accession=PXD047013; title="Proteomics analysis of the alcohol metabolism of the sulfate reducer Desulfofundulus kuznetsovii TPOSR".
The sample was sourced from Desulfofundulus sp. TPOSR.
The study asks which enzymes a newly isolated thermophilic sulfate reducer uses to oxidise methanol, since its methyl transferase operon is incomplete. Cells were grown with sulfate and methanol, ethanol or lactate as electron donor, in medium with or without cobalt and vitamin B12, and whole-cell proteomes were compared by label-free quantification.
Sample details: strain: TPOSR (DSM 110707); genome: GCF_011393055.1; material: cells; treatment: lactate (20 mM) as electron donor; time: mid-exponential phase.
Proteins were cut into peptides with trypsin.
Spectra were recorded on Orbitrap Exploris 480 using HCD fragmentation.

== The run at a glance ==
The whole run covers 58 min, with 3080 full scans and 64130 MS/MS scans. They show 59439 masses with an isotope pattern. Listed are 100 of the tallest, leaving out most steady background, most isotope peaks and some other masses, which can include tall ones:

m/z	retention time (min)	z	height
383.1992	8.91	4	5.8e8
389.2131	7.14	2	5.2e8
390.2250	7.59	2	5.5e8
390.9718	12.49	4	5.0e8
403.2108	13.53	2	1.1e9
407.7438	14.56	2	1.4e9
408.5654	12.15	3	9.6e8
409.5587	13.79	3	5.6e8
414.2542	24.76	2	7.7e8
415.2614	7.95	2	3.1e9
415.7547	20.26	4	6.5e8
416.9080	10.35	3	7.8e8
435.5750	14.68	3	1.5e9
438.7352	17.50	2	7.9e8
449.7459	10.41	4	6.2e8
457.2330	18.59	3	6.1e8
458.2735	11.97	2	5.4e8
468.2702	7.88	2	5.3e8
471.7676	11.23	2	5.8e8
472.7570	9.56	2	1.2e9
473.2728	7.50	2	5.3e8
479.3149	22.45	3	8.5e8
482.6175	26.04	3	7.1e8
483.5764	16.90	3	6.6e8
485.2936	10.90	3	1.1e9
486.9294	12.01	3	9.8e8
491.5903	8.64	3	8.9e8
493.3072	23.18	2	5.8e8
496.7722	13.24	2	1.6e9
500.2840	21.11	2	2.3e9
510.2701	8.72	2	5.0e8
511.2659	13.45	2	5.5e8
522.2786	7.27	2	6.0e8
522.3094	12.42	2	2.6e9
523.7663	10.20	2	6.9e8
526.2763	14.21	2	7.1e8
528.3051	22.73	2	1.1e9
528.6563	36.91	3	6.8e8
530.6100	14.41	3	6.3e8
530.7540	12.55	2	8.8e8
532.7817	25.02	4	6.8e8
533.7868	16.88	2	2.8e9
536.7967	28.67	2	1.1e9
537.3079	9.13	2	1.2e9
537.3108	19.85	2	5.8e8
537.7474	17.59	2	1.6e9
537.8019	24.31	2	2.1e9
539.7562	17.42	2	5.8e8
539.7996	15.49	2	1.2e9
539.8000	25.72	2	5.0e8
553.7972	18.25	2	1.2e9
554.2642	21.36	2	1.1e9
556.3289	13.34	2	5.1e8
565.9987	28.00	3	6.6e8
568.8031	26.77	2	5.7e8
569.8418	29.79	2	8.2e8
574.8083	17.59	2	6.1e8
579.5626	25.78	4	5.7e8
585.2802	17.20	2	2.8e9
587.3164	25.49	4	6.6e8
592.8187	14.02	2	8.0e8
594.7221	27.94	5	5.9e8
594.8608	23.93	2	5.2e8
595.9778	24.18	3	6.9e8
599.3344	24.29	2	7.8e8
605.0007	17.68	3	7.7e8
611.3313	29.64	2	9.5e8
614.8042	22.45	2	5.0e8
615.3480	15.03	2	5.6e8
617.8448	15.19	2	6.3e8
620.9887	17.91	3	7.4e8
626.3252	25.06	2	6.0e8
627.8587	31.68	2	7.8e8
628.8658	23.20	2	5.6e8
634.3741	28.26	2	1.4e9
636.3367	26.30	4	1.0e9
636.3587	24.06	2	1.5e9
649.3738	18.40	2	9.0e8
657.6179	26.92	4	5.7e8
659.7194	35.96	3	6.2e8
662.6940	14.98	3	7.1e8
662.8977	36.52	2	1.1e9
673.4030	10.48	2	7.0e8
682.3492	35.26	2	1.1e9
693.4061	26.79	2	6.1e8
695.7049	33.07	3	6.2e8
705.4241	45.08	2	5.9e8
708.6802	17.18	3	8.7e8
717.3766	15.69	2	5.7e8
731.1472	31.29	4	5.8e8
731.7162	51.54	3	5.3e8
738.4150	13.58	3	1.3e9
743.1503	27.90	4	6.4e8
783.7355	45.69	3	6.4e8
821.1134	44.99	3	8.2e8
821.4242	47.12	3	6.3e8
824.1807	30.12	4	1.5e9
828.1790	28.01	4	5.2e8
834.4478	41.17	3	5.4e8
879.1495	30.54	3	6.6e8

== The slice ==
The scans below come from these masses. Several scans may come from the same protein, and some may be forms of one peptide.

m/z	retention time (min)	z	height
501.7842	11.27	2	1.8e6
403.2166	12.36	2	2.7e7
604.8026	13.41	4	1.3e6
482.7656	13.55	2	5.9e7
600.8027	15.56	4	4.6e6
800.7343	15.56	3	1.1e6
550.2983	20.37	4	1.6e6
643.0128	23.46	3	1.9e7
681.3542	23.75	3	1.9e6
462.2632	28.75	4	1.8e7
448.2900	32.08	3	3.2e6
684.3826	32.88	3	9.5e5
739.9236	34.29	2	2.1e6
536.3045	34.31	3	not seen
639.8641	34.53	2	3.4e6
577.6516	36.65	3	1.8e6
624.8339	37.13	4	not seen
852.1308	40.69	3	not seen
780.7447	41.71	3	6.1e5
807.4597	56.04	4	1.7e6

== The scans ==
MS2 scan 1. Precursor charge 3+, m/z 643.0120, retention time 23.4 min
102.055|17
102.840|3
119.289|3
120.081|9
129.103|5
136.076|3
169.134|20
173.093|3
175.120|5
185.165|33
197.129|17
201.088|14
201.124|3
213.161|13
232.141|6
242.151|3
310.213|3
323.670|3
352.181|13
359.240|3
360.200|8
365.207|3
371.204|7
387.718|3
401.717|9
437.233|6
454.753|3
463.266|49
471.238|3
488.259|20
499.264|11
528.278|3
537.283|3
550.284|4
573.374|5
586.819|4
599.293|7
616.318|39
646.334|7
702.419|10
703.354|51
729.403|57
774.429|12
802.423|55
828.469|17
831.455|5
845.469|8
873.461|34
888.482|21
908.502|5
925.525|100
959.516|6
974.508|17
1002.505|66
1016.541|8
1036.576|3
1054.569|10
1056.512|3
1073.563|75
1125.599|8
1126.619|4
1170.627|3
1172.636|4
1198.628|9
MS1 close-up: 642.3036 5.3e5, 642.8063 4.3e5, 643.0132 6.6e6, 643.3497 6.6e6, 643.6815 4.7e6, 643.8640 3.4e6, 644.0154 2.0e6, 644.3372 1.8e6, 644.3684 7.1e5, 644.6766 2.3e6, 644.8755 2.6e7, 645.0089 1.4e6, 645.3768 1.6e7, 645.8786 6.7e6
Peak identities:
y1 +R	175.12
y2 +G	232.14
y3 +Q	360.20
y4 +Q	488.26
y5 +Q	616.32
y6 +I	729.40
y6++	365.21
y7 +V	828.47
y8 +P	925.53
y8++	463.27
y9 +E	1054.57
y10 +A	1125.60
b3 +RVD	371.20
b4 +Q	499.26
b5 +F	646.33
b5++	323.67
b6 +G	703.35
b6++	352.18
b7 +V	802.42
b7++	401.72
b8 +A	873.46
b8++	437.23
b9 +E	1002.51
b10++ +P	550.28
b11 +V	1198.63
y5-NH3	599.29
y8-NH3	908.50
y8-NH3++	454.75
b2-NH3++	120.08
a7	774.43
a8	845.47
a9	974.51
a11	1170.63
internal PV-CO	169.13
internal AE-CO	173.09
internal PV	197.13
internal AE	201.09
internal IQ	242.15
internal PVI	310.21
Imm-E	102.06
Possible identities: {"RVDQFGVAEPVIQQQGR": 0.99}
Protein: Protein translocase subunit SecD (secD, A0A1M6H7R8, Desulfofundulus thermosubterraneus)
Probable second peptide in the scan: LVGGAGEETILAR/2 at m/z 643.36, with b2 213.16, y3 359.24, y5 573.37, y6 702.42, y7 831.46, y8 888.48, y9 959.52, y10 1016.54, y11 1073.56, y12 1172.64

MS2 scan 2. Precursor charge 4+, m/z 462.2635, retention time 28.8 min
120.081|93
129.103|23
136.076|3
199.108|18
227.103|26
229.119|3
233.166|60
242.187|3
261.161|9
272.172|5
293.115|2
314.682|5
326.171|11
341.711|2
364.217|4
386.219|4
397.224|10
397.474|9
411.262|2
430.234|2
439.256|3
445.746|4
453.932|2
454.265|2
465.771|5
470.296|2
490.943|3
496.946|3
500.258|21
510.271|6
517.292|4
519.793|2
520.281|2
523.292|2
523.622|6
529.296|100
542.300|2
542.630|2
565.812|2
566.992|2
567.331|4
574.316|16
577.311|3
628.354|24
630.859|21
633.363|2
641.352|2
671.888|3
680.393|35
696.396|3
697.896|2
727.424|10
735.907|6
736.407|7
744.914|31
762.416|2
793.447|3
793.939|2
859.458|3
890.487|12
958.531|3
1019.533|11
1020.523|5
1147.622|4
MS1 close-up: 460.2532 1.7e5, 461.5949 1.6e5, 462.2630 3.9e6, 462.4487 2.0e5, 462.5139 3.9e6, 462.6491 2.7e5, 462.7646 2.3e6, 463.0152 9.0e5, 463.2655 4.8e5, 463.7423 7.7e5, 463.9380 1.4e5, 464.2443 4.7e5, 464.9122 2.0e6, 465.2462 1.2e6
Peak identities: no ion series assigned
Possible identities: none found

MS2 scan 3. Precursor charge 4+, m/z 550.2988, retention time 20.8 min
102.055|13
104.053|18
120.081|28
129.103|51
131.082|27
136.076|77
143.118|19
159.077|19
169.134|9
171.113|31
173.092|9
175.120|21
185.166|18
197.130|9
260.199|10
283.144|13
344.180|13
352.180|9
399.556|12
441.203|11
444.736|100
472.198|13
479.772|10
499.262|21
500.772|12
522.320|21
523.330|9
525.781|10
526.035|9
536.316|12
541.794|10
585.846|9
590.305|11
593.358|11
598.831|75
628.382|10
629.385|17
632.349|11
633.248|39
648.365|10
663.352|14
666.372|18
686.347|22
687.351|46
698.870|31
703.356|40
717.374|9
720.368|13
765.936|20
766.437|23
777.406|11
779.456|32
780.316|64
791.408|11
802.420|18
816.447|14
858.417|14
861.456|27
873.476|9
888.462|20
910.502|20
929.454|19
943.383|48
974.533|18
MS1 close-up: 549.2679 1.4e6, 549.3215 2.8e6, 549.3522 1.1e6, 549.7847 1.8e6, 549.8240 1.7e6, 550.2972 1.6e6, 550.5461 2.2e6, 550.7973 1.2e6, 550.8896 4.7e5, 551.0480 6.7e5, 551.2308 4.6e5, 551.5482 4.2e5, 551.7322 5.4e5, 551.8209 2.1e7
Against scan 1, the neutral mass is about 271.15 Da heavier. The peaks in common include that scan's b4, b6, b6++, b7 and y1. Shifted by that mass, divided by the ion's charge: that scan's y6++ to 500.77 (y8++ here), y8++ to 598.83 (y10++ here).
Peak identities:
y1 +R	175.12
y8++	500.77
y10++ +PV	598.83
y10+++	399.56
y11++ +E	663.35
y12++ +A	698.87
b4	499.26
b6 +FG	703.36
b6++	352.18
b7 +V	802.42
y9-NH3++	541.79
Imm-E	102.06
Imm-F	120.08
Possible identities: {"RVDQFGVAEPVIQQQGRDR": 0.90}
Protein: Protein translocase subunit SecD (secD, A0A1M6H7R8, Desulfofundulus thermosubterraneus)

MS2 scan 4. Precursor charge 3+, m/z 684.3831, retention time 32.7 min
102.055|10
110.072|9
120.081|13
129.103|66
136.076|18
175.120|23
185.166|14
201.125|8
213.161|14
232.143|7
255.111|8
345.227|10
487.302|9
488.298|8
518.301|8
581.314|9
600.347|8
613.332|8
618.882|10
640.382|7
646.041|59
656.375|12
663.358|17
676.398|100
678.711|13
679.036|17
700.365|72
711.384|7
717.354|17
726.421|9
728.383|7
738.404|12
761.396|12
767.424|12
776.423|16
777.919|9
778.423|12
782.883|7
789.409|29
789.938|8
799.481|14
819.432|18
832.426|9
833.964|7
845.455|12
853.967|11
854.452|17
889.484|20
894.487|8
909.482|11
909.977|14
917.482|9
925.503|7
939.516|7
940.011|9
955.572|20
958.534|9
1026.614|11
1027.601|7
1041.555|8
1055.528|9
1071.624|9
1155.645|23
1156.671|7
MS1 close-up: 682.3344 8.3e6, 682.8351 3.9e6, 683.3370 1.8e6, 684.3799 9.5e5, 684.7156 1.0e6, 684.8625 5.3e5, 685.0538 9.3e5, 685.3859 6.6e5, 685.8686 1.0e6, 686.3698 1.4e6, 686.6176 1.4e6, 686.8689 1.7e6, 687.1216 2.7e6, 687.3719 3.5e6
Peak identities:
y1 +R	175.12
y3 +AV	345.23
y6 +PEE	700.37
y12++	663.36
y15++ +IVE	833.96
y17+++ +RL	646.04
b6	726.42
b11++	618.88
b12++ +D	676.40
b15++ +PEE	853.97
b16++ +A	889.48
b2-NH3	255.11
b15-NH3++	845.46
p-NH3+++	678.71
Imm-E	102.06
Possible identities: {"DRLIVEIAGRIDPEEAVR": 0.90}
Protein: Protein translocase subunit SecD (secD, A0A1M6H7R8, Desulfofundulus thermosubterraneus)
Probable second peptide in the scan: RPDGSYIKFDENAAVIIKDDKSPR/4 at m/z 684.36, with y4 487.30, y6 717.35, y8 958.53, y9 1071.62

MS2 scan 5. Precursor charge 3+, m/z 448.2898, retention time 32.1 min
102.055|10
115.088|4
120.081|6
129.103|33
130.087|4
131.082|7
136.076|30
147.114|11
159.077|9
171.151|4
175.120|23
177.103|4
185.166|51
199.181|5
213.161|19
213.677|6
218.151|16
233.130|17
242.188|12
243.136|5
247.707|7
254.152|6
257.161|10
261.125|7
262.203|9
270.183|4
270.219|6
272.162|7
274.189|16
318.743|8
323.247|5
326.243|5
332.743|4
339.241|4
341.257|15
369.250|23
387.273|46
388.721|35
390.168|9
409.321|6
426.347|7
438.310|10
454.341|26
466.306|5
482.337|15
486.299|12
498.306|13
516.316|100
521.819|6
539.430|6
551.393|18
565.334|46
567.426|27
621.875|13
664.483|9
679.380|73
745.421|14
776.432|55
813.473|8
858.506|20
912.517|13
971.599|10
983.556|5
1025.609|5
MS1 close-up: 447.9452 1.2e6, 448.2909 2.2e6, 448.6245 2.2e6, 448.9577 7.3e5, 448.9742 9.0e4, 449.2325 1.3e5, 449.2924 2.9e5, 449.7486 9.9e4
Peak identities:
y1 +R	175.12
y2 +V	274.19
y3 +I	387.27
y4 +E	516.32
y5 +Y	679.38
y6 +P	776.43
y6++	388.72
b2 +LK	242.19
b3 +V	341.26
b4 +I	454.34
b5 +L	567.43
b6 +P	664.48
b6++	332.74
y2-NH3	257.16
y4-H2O	498.31
b3-H2O	323.25
a4	426.35
a5	539.43
internal VI-CO	185.17
internal VI	213.16
internal PY-CO	233.13
internal EI	243.14
internal PY	261.13
internal VIL	326.24
internal PYE	390.17
Imm-E	102.06
Imm-Y	136.08
Possible identities: {"LKVILPYEIVR": 0.99}
Protein: Uncharacterized protein (SAMN02745219_00279, A0A1M6B2R5, Desulfofundulus thermosubterraneus)

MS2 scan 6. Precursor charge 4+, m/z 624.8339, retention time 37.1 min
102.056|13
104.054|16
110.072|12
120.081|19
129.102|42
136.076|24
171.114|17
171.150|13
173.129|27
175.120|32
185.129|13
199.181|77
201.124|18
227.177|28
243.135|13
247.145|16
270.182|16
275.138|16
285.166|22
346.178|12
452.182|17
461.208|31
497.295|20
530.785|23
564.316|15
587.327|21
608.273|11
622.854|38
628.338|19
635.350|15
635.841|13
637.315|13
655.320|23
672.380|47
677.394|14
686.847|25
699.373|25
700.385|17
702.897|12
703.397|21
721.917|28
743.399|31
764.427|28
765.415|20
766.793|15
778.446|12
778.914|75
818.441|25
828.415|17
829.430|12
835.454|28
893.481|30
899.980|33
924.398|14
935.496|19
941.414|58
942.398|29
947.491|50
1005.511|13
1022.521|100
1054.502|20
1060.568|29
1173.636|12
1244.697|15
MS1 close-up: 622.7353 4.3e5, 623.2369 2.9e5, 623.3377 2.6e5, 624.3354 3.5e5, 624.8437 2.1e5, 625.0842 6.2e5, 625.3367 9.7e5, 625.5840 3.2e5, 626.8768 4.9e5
Peak identities:
y1 +R	175.12
y6	703.40
y7 +D	818.44
y8 +E	947.49
y9 +L	1060.57
y9++	530.79
y10 +L	1173.64
y10++	587.33
y11 +A	1244.70
y11++	622.85
y12++ +V	672.38
y13++ +V	721.92
y14++ +I	778.45
b2 +RQ	285.17
b6	655.32
b9 +NGD	941.41
b10 +I	1054.50
y19-H2O++	1005.51
b6-H2O	637.32
b9-NH3	924.40
internal VVA	270.18
Imm-E	102.06
Possible identities: {"RQPSADNGDIVVALLEDEATVKR": 0.99}
Protein: LexA repressor (lexA, A0A1M6BKH9, Desulfofundulus thermosubterraneus)

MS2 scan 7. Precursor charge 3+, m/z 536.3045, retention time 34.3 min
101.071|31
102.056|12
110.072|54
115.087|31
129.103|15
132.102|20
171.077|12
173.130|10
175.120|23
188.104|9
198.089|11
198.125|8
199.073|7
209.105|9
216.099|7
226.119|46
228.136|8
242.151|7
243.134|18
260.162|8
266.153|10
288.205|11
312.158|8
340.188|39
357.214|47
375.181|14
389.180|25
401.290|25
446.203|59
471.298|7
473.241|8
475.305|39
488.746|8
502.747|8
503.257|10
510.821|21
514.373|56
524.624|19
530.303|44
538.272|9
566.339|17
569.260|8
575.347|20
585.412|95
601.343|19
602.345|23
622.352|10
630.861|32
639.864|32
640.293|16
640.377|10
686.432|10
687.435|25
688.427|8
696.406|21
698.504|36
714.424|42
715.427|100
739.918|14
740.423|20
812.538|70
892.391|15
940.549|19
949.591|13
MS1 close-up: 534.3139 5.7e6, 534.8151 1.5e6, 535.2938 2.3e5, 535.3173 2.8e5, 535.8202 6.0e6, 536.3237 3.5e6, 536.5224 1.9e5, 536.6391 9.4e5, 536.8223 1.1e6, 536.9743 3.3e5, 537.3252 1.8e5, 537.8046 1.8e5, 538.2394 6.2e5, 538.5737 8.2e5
Peak identities:
y1 +R	175.12
y2 +L	288.21
y3 +L	401.29
y4 +I	514.37
y5 +A	585.41
y6 +I	698.50
y7 +N	812.54
y8 +H	949.59
y8++	475.31
y9++ +A	510.82
y10++ +E	575.35
y11++ +E	639.86
y12++ +L	696.41
y13++ +S	739.92
b2 +QS	216.10
y10-H2O++	566.34
y11-H2O++	630.86
b2-H2O	198.09
b2-NH3	199.07
b3-NH3	312.16
b5-H2O	569.26
b6-H2O	640.29
b7-H2O++	389.18
b8-NH3	892.39
b8-H2O++	446.20
b9-H2O++	502.75
b10-H2O++	538.27
a1	101.07
a2	188.10
p-H2O+++	530.30
internal AH	209.11
internal NI	228.14
internal LE	243.13
Imm-E	102.06
Imm-H	110.07
y13++ isotope	740.42
Possible identities: {"QSLEEAHNIAILLR": 0.99}
Protein: Protein translocase subunit SecD (secD, A0A1M6H7R8, Desulfofundulus thermosubterraneus)

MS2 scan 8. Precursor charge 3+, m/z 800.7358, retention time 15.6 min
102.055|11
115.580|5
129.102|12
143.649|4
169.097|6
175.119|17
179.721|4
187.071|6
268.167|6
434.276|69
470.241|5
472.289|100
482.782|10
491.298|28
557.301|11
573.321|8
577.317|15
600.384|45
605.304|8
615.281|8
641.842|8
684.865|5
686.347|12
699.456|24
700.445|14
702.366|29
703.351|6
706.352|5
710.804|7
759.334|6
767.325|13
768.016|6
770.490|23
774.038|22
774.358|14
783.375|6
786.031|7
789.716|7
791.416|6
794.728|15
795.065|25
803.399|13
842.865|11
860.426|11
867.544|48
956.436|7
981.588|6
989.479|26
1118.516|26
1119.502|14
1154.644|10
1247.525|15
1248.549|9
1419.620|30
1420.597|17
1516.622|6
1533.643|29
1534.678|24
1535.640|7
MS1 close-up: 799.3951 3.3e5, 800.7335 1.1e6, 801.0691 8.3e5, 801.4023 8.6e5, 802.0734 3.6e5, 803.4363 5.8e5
Peak identities:
y1 +R	175.12
y4 +PVT	472.29
y5 +K	600.38
y6 +V	699.46
y7 +A	770.49
y8 +P	867.54
y8++	434.28
y9 +N	981.59
y9++	491.30
y11++ +GD	577.32
y12++ +E	641.84
y13++ +E	706.35
b5	573.32
b6 +E	702.37
b7 +T	803.40
b8 +G	860.43
b9 +E	989.48
b10 +E	1118.52
b13 +EGD	1419.62
b14 +N	1533.64
b14++	767.33
y9-NH3++	482.78
b11-H2O++	615.28
b14-NH3	1516.62
b16-NH3++	842.87
b18-NH3++	956.44
p-H2O+++	794.73
p-NH3+++	795.07
internal PA	169.10
internal GE	187.07
internal PAV	268.17
Imm-E	102.06
Possible identities: {"ARMLTETGEEEGDNPAVKPVTR": 0.99}
Protein: DNA-directed RNA polymerase subunit omega (rpoZ, A0A1M6BQE5, Desulfofundulus thermosubterraneus)

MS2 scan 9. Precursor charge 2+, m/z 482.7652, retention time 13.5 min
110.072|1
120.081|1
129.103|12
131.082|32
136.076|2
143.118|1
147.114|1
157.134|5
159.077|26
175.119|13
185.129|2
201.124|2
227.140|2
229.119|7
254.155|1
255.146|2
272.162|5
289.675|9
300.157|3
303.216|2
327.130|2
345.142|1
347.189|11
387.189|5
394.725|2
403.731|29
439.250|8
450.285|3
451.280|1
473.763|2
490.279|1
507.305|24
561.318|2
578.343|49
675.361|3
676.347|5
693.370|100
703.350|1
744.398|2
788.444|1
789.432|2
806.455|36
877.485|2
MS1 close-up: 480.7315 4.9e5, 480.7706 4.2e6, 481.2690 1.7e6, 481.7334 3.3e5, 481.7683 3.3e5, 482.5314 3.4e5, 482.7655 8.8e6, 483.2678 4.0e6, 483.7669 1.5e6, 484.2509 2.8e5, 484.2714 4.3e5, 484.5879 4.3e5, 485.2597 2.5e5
Peak identities:
y1 +R	175.12
y2 +K	303.22
y3 +F	450.29
y4 +G	507.31
y4++	254.16
y5 +A	578.34
y5++	289.68
y6 +D	693.37
y6++	347.19
y7 +I	806.46
y7++	403.73
y8 +A	877.49
y8++	439.25
b2 +SA	159.08
b3 +I	272.16
b4 +D	387.19
y4-NH3	490.28
y5-NH3	561.32
y6-H2O	675.36
y6-NH3	676.35
y7-H2O	788.44
y7-NH3	789.43
y7-H2O++	394.73
a2	131.08
p-H2O++	473.76
internal AI-CO	157.13
internal AI	185.13
internal ID-CO	201.12
internal ID	229.12
internal AID	300.16
Imm-F	120.08
Possible identities: {"SAIDAGFKR": 0.99}
Protein: Protein translocase subunit SecD (secD, A0A1M6H7R8, Desulfofundulus thermosubterraneus)

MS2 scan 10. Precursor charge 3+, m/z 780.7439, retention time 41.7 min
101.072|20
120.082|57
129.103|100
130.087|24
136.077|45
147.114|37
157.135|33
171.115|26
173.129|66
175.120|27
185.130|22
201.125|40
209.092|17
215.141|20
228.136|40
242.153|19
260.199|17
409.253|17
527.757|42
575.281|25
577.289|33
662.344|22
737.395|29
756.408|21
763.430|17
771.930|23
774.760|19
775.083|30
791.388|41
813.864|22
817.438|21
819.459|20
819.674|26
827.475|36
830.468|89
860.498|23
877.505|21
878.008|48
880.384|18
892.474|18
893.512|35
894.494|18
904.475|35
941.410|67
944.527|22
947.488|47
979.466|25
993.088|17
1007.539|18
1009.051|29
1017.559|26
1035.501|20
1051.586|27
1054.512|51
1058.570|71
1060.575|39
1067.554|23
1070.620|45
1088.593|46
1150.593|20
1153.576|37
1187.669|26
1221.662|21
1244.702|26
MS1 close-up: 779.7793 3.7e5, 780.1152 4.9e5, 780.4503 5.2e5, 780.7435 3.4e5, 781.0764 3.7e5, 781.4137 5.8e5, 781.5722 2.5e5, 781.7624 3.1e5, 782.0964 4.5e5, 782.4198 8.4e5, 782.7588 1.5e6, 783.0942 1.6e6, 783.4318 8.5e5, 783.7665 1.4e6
Against scan 6, the neutral mass is about 156.10 Da lighter. The peaks in common include that scan's b9 and b10. Shifted by that mass: scan 6's y7 to 662.34 (y6 here), y8 to 791.39 (y7 here), y9 to 904.48 (y8 here), y10 to 1017.56 (y9 here), y11 to 1088.59 (y10 here).
Peak identities:
y1 +K	147.11
y6	662.34
y7 +E	791.39
y8 +L	904.48
y9 +L	1017.56
y10 +A	1088.59
y11 +V	1187.67
b9	941.41
b10 +I	1054.51
b10++	527.76
b11 +V	1153.58
b11++	577.29
y1-H2O	129.10
y1-NH3	130.09
y4-NH3++	201.13
p-NH3+++	775.08
Imm-Q	101.07
Possible identities: {"RQPSADNGDIVVALLEDEATVK": 0.90}
Protein: LexA repressor (lexA, A0A1M6BKH9, Desulfofundulus thermosubterraneus)

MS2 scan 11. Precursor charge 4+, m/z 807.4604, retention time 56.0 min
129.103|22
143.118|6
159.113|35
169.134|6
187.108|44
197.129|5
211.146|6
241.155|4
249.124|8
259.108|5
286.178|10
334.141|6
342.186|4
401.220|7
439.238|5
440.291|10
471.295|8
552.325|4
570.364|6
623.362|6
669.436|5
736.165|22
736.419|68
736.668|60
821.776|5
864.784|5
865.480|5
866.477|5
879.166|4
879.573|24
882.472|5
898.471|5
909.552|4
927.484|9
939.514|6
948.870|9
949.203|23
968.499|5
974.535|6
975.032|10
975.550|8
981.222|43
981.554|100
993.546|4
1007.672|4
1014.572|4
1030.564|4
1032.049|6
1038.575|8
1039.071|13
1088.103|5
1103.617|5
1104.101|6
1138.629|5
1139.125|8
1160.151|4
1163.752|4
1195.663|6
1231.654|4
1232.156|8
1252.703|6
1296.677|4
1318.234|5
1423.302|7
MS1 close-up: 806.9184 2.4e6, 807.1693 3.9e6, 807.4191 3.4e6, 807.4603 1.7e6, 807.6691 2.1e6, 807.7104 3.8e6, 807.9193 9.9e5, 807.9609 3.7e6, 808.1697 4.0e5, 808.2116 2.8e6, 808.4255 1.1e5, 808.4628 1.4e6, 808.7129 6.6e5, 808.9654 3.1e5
Peak identities:
y3++ +GIK	159.11
y5 +GP	471.30
y6 +V	570.36
y7 +V	669.44
y9 +PL	879.57
y9++	440.29
y10 +K	1007.67
y12 +GV	1163.75
y19++	1039.07
y20++ +E	1103.62
y21++ +L	1160.15
y22++ +A	1195.66
y26+++	948.87
y27+++ +P	981.22
y27++++	736.17
b2 +SV	187.11
b3 +V	286.18
y1-H2O	129.10
y19-NH3++	1030.56
internal PLM	342.19
internal KYF	439.24
internal PPLML	552.33
internal PPLMLA	623.36
y27++++ isotope	736.42
y27++++ 2nd isotope	736.67
y26+++ isotope	949.20
y27+++ isotope	981.55
Possible identities: {"SVVPPLMLALEQMSEKYFGVKPLVVGPGIK": 0.99}
Protein: Type III pantothenate kinase (coaX, A0A1M6JX74, Desulfofundulus thermosubterraneus)

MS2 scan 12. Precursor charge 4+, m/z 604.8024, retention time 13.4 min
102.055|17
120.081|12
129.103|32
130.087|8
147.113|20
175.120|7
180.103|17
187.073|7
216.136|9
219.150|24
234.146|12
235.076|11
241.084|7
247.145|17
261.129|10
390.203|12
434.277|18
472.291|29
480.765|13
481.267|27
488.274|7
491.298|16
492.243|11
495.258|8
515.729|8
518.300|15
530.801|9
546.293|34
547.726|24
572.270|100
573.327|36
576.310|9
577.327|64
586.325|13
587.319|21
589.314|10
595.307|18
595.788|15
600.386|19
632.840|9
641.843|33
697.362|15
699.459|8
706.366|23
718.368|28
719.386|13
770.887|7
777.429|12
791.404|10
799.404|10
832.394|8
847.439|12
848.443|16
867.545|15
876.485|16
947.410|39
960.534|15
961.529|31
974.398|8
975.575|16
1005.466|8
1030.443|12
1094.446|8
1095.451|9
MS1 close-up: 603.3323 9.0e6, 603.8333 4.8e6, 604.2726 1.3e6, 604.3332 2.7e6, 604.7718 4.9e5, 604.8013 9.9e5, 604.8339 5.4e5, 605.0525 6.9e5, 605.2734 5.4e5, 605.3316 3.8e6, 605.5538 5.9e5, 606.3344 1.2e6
Relative to scan 8, this peptide measures about 15.99 Da heavier. Recurring here: that scan's y5, y6, y8, y8++, y9++, y11++, y12++ and y13++. Moved by the same mass: that scan's b5 to 589.31, b6 to 718.37, b9 to 1005.47.
Peak identities:
y1 +R	175.12
y4 +PVT	472.29
y5 +K	600.39
y6 +V	699.46
y8 +PA	867.55
y8++	434.28
y9++ +N	491.30
y11++ +GD	577.33
y12++ +E	641.84
y13++ +E	706.37
y14++ +E	770.89
y15++ +G	799.40
b4	488.27
b5 +T	589.31
b6 +E	718.37
b9 +TGE	1005.47
y12-H2O++	632.84
y13-H2O++	697.36
Imm-E	102.06
Possible identities: {"ARM(ox)LTETGEEEGDNPAVKPVTR": 0.99}
Protein: DNA-directed RNA polymerase subunit omega (rpoZ, A0A1M6BQE5, Desulfofundulus thermosubterraneus)

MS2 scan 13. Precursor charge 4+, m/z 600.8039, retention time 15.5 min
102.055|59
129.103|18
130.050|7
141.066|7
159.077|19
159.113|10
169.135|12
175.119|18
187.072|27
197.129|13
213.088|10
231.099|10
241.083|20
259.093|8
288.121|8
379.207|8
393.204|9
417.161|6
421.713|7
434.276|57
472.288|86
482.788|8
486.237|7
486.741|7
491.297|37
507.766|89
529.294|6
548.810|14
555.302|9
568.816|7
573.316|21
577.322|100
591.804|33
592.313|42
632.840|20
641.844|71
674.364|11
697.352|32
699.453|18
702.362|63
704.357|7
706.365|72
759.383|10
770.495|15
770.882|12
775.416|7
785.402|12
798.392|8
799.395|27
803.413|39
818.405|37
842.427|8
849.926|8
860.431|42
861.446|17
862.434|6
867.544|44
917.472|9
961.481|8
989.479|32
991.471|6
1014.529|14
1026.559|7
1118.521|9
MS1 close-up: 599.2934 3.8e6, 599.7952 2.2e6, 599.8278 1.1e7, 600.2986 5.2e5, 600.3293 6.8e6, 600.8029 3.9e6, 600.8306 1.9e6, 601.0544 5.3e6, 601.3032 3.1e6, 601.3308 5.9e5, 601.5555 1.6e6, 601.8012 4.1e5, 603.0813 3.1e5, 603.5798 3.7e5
Same neutral mass as scan 8, at another charge and at about the same time. The peaks in common include scan 8's y6, y7, y8, y8++, y9++, y11++, y12++ and y13++.
Peak identities:
y1 +R	175.12
y4 +PVT	472.29
y6 +VK	699.45
y7 +A	770.50
y8 +P	867.54
y8++	434.28
y9++ +N	491.30
y10++ +D	548.81
y11++ +G	577.32
y12++ +E	641.84
y13++ +E	706.37
y14++ +E	770.88
y15++ +G	799.40
y16++ +T	849.93
b5	573.32
b6 +E	702.36
b7 +T	803.41
b8 +G	860.43
b9 +E	989.48
b10 +E	1118.52
y9-NH3++	482.79
y11-NH3++	568.82
y12-H2O++	632.84
y13-H2O++	697.35
b5-H2O	555.30
b7-H2O	785.40
b7-H2O++	393.20
b8-H2O	842.43
b8-H2O++	421.71
b9-H2O++	486.24
a6	674.36
a7	775.42
a9	961.48
internal TG-H2O	141.07
internal TG	159.08
internal PV-CO	169.14
internal GE	187.07
internal PV	197.13
internal TE-H2O	213.09
internal TE	231.10
internal EE-H2O	241.08
internal EE	259.09
internal ETG	288.12
internal ETGE	417.16
Imm-E	102.06
b9-H2O++ isotope	486.74
Possible identities: {"ARMLTETGEEEGDNPAVKPVTR": 0.99}
Protein: DNA-directed RNA polymerase subunit omega (rpoZ, A0A1M6BQE5, Desulfofundulus thermosubterraneus)
Probable second peptide in the scan: SVPVGGDSVVER/2 at m/z 600.82, with y6 704.36, y8 818.41, y9 917.47, y10 1014.53

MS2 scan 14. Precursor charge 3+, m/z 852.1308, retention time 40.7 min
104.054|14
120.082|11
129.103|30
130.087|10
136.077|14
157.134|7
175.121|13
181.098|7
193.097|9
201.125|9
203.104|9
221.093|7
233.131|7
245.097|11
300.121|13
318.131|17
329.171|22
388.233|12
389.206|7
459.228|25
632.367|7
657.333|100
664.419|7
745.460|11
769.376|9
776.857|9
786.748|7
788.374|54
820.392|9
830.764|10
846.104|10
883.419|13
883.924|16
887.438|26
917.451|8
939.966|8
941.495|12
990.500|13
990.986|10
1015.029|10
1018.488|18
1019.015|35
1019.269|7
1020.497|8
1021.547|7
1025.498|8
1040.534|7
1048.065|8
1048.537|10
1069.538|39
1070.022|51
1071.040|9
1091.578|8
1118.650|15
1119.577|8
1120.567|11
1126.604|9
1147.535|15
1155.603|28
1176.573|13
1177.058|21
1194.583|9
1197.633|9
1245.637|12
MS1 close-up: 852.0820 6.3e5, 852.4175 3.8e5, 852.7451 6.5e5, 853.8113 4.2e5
Peak identities: no ion series assigned
Possible identities: unassigned

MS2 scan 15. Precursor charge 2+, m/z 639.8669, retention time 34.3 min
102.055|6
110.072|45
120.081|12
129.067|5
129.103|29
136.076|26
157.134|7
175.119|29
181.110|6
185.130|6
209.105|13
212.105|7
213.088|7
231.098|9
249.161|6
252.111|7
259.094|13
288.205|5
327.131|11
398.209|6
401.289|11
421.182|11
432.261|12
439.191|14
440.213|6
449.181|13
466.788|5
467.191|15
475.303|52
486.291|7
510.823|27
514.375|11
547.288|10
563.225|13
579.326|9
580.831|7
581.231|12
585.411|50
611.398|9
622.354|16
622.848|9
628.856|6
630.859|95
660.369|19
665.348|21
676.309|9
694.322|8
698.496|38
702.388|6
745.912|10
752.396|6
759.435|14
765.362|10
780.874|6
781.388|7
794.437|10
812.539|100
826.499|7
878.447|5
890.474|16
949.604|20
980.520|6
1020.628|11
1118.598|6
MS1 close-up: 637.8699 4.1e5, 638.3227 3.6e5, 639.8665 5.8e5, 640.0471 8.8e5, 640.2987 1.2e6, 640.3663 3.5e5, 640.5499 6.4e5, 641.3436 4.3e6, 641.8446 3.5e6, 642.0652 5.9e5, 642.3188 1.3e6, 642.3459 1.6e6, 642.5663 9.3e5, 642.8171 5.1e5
Against scan 7, the neutral mass is about 328.17 Da lighter. Shared peaks include that scan's y3, y4, y5, y6, y7, y8, y8++ and y9++.
Peak identities:
y1 +R	175.12
y2 +L	288.21
y3 +L	401.29
y4 +I	514.38
y5 +A	585.41
y6 +I	698.50
y7 +N	812.54
y8 +H	949.60
y8++	475.30
y9 +A	1020.63
y9++	510.82
b2 +EE	259.09
b4 +AH	467.19
b5 +N	581.23
b6 +I	694.32
b7 +A	765.36
b8 +I	878.45
y8-NH3++	466.79
b4-H2O	449.18
b5-H2O	563.23
b6-H2O	676.31
a1	102.06
a2	231.10
p-H2O++	630.86
internal IA-CO	157.13
internal AH-CO	181.11
internal IA	185.13
internal AH	209.11
internal HN	252.11
Imm-H	110.07
Possible identities: {"EEAHNIAILLR": 0.99}
Protein: Protein translocase subunit SecD (secD, A0A1M6H7R8, Desulfofundulus thermosubterraneus)

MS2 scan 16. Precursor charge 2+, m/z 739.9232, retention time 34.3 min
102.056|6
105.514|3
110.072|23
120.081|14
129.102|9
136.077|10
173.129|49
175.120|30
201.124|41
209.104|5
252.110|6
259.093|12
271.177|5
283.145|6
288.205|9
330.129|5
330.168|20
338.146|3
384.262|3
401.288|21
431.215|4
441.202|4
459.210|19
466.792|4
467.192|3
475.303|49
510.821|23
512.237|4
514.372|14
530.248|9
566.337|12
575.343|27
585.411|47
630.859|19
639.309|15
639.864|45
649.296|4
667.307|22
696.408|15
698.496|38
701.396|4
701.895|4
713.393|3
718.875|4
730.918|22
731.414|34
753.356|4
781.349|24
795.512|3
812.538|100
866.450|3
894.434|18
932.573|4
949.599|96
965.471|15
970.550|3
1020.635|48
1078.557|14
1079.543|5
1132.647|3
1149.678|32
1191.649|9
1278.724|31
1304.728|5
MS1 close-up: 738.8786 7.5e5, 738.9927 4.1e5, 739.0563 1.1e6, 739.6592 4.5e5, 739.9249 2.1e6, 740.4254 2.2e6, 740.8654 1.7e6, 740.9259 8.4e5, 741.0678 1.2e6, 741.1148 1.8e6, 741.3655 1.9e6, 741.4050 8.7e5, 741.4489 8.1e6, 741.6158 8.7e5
Compared with scan 7, the neutral mass is about 128.06 Da lighter. Recurring here: scan 7's y6, y7, y8, y8++, y9++, y10++, y11++ and y12++.
Peak identities:
y1 +R	175.12
y2 +L	288.21
y3 +L	401.29
y4 +I	514.37
y5 +A	585.41
y6 +I	698.50
y7 +N	812.54
y8 +H	949.60
y8++	475.30
y9 +A	1020.64
y9++	510.82
y10 +E	1149.68
y10++	575.34
y11 +E	1278.72
y11++	639.86
y12++ +L	696.41
b2 +SL	201.12
b3 +E	330.17
b4 +E	459.21
b5 +A	530.25
b6 +H	667.31
b7 +N	781.35
b8 +I	894.43
b9 +A	965.47
b10 +I	1078.56
b11 +L	1191.65
b12 +L	1304.73
y2-NH3	271.18
y3-NH3	384.26
y7-NH3	795.51
y8-NH3	932.57
y8-NH3++	466.79
y10-NH3	1132.65
y10-H2O++	566.34
y11-H2O++	630.86
b4-H2O	441.20
b5-H2O	512.24
b6-H2O	649.30
a2	173.13
a4	431.22
a6	639.31
a7	753.36
p-H2O++	730.92
p-NH3++	731.41
internal AH	209.10
internal HN	252.11
internal EE	259.09
internal EEA	330.13
internal EAH	338.15
internal EEAH	467.19
Imm-E	102.06
Imm-H	110.07
Possible identities: {"SLEEAHNIAILLR": 0.99}
Protein: Protein translocase subunit SecD (secD, A0A1M6H7R8, Desulfofundulus thermosubterraneus)

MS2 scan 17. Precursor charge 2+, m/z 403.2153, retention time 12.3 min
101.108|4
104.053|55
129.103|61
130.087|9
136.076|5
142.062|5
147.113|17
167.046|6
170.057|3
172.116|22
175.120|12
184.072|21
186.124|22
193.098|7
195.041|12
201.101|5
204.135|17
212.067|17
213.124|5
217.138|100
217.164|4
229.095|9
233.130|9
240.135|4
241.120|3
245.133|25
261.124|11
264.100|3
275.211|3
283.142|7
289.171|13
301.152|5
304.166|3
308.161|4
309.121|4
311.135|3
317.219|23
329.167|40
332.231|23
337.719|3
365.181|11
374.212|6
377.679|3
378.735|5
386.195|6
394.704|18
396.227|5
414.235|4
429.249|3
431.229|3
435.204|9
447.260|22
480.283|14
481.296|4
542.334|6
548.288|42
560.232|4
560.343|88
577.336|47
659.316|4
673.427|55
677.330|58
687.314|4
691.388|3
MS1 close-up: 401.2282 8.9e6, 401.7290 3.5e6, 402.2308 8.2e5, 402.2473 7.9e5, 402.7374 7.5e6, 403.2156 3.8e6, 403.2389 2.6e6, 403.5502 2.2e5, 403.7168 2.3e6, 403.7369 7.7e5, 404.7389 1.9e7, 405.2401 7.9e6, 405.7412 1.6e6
Peak identities:
y1 +K	147.11
y2 +G	204.14
y3 +L	317.22
y4 +Y	480.28
y5 +P	577.34
y5++	289.17
b2 +NN	229.10
b6	659.32
y1-H2O	129.10
y1-NH3	130.09
y2-H2O	186.12
b2-NH3	212.07
b3-NH3	309.12
a2	201.10
p-NH3++	394.70
Imm-K	101.11
Imm-Y	136.08
Possible identities: {"NNPYLGK": 0.99}
Protein: Protein translocase subunit SecD (secD, A0A1M6H7R8, Desulfofundulus thermosubterraneus)

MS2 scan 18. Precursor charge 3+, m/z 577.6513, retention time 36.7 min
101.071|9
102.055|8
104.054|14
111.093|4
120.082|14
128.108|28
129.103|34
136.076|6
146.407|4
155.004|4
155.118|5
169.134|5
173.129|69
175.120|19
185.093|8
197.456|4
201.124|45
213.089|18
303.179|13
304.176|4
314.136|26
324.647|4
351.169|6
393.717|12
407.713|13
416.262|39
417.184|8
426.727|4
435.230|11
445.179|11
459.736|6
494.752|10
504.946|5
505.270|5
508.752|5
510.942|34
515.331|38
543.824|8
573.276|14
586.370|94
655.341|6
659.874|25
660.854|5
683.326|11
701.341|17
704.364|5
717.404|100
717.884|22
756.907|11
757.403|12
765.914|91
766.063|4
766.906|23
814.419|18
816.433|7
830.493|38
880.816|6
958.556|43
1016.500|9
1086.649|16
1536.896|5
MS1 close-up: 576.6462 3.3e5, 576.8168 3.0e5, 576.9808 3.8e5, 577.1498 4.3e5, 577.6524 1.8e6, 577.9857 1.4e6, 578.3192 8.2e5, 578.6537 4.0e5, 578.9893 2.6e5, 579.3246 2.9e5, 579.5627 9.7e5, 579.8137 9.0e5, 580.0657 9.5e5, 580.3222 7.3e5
Peak identities:
y1 +R	175.12
y2 +Q	303.18
y3 +I	416.26
y4 +V	515.33
y5 +A	586.37
y6 +M	717.40
y7 +L	830.49
y8 +Q	958.56
y9 +K	1086.65
y9++	543.82
y11++ +TM	659.87
y13++ +PD	765.91
y13+++	510.94
y14++ +T	816.43
b2 +VT	201.12
y13-H2O++	756.91
y13-NH3++	757.40
a2	173.13
internal PD-CO	185.09
internal PD	213.09
internal TPD	314.14
internal PDTM	445.18
internal PDTMK	573.28
Imm-Q	101.07
Imm-M	104.05
Possible identities: {"VTPDTMKQLMAVIQR": 0.99}
Protein: Protein translocase subunit SecD (secD, A0A1M6H7R8, Desulfofundulus thermosubterraneus)

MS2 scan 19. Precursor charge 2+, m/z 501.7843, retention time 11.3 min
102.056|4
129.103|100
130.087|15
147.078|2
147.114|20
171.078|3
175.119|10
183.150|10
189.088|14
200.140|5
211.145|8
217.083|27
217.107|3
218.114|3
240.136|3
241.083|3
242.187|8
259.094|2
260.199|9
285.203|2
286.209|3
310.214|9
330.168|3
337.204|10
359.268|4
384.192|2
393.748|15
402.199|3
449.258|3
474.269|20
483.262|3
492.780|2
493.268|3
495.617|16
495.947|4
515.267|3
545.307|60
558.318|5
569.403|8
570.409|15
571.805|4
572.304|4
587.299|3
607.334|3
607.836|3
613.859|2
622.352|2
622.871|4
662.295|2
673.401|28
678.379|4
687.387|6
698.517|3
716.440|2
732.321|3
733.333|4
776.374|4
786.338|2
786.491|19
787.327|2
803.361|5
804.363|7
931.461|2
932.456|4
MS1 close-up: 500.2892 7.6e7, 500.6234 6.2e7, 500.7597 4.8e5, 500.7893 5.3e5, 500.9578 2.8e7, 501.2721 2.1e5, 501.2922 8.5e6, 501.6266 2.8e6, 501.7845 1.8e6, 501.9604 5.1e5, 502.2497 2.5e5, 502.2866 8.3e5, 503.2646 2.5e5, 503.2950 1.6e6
Peak identities:
y1 +R	175.12
y4 +GLE	474.27
y5 +A	545.31
y6 +K	673.40
y6++	337.20
y7 +L	786.49
y7++	393.75
b2 +SE	217.08
b3 +L	330.17
y8-H2O++	449.26
a2	189.09
p-H2O++	492.78
p-NH3++	493.27
Imm-E	102.06
Possible identities: {"SELKAGLER": 0.99}
Protein: Amino acid/amide ABC transporter ATP-binding protein 2, HAAT family (TC 3.A.1.4.-) (SAMN02745219_00108, A0A1M6ADK9, Desulfofundulus thermosubterraneus)

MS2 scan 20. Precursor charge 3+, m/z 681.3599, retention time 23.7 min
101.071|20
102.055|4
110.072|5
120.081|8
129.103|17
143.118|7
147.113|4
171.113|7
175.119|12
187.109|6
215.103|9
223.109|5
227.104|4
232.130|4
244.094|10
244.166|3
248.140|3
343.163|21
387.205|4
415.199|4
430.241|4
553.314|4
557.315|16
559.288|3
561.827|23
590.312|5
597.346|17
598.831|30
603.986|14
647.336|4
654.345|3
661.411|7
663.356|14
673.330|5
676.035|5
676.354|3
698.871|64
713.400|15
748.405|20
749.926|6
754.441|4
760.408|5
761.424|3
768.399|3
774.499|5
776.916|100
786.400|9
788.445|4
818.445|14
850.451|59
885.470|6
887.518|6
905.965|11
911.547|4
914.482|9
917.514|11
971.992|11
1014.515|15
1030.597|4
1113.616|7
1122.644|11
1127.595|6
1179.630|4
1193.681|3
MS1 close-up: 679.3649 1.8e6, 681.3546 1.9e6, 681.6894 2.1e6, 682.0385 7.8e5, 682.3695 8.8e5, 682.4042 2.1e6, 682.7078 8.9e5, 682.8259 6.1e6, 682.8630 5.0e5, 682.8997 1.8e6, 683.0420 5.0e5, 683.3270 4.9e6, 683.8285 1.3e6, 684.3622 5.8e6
Relative to scan 3, the neutral mass is about 156.11 Da lighter. Recurring here: that scan's y1, y10++, y11++ and y12++. Shifted by that mass: that scan's b4 to 343.16 (b3 here).
Peak identities:
y1 +R	175.12
y10++	598.83
y11++ +E	663.36
y12++ +A	698.87
y13++ +V	748.41
y14++ +G	776.92
y15++ +F	850.45
y16++ +Q	914.48
y17++ +D	971.99
b2 +VD	215.10
b3 +Q	343.16
y10-NH3	1179.63
y10-NH3++	590.31
y11-H2O++	654.35
y14-NH3++	768.40
y16-NH3++	905.97
a2	187.11
internal VA-CO	143.12
internal VA	171.11
internal EP	227.10
internal DQ	244.09
Imm-Q	101.07
Imm-E	102.06
Imm-F	120.08
Possible identities: {"VDQFGVAEPVIQQQGRDR": 0.90}
Protein: Protein translocase subunit SecD (secD, A0A1M6H7R8, Desulfofundulus thermosubterraneus)

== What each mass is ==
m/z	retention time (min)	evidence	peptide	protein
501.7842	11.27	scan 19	SELKAGLER	Amino acid/amide ABC transporter ATP-binding protein 2, HAAT family (TC 3.A.1.4.-) (A0A1M6ADK9)
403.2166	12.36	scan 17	NNPYLGK	secD
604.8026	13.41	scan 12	ARM(ox)LTETGEEEGDNPAVKPVTR	rpoZ
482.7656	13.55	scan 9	SAIDAGFKR	secD
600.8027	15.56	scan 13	ARMLTETGEEEGDNPAVKPVTR	rpoZ
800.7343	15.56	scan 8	ARMLTETGEEEGDNPAVKPVTR	rpoZ
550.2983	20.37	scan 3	RVDQFGVAEPVIQQQGRDR	secD
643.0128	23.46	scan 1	RVDQFGVAEPVIQQQGR	secD
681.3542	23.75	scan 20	VDQFGVAEPVIQQQGRDR	secD
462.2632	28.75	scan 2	no label	-
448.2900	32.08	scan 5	LKVILPYEIVR	Uncharacterized protein (A0A1M6B2R5)
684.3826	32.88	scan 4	DRLIVEIAGRIDPEEAVR	secD
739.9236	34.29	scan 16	SLEEAHNIAILLR	secD
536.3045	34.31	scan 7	QSLEEAHNIAILLR	secD
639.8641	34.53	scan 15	EEAHNIAILLR	secD
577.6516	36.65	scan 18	VTPDTMKQLMAVIQR	secD
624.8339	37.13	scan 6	RQPSADNGDIVVALLEDEATVKR	lexA
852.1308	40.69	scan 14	no label	-
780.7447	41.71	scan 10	RQPSADNGDIVVALLEDEATVK	lexA
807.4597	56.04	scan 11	SVVPPLMLALEQMSEKYFGVKPLVVGPGIK	coaX

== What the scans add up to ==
- Scans 1, 3, 4, 7, 9, 15, 16, 17, 18 and 20: 10 peptides of Protein translocase subunit SecD (secD, A0A1M6H7R8, Desulfofundulus thermosubterraneus). These scans cover residues 30-36, 68-117, 210-223 and 337-345 of its 415 residues.
- Scans 6 and 10: 2 peptides of LexA repressor (lexA, A0A1M6BKH9, Desulfofundulus thermosubterraneus). These scans cover residues 142-164 of its 202 residues.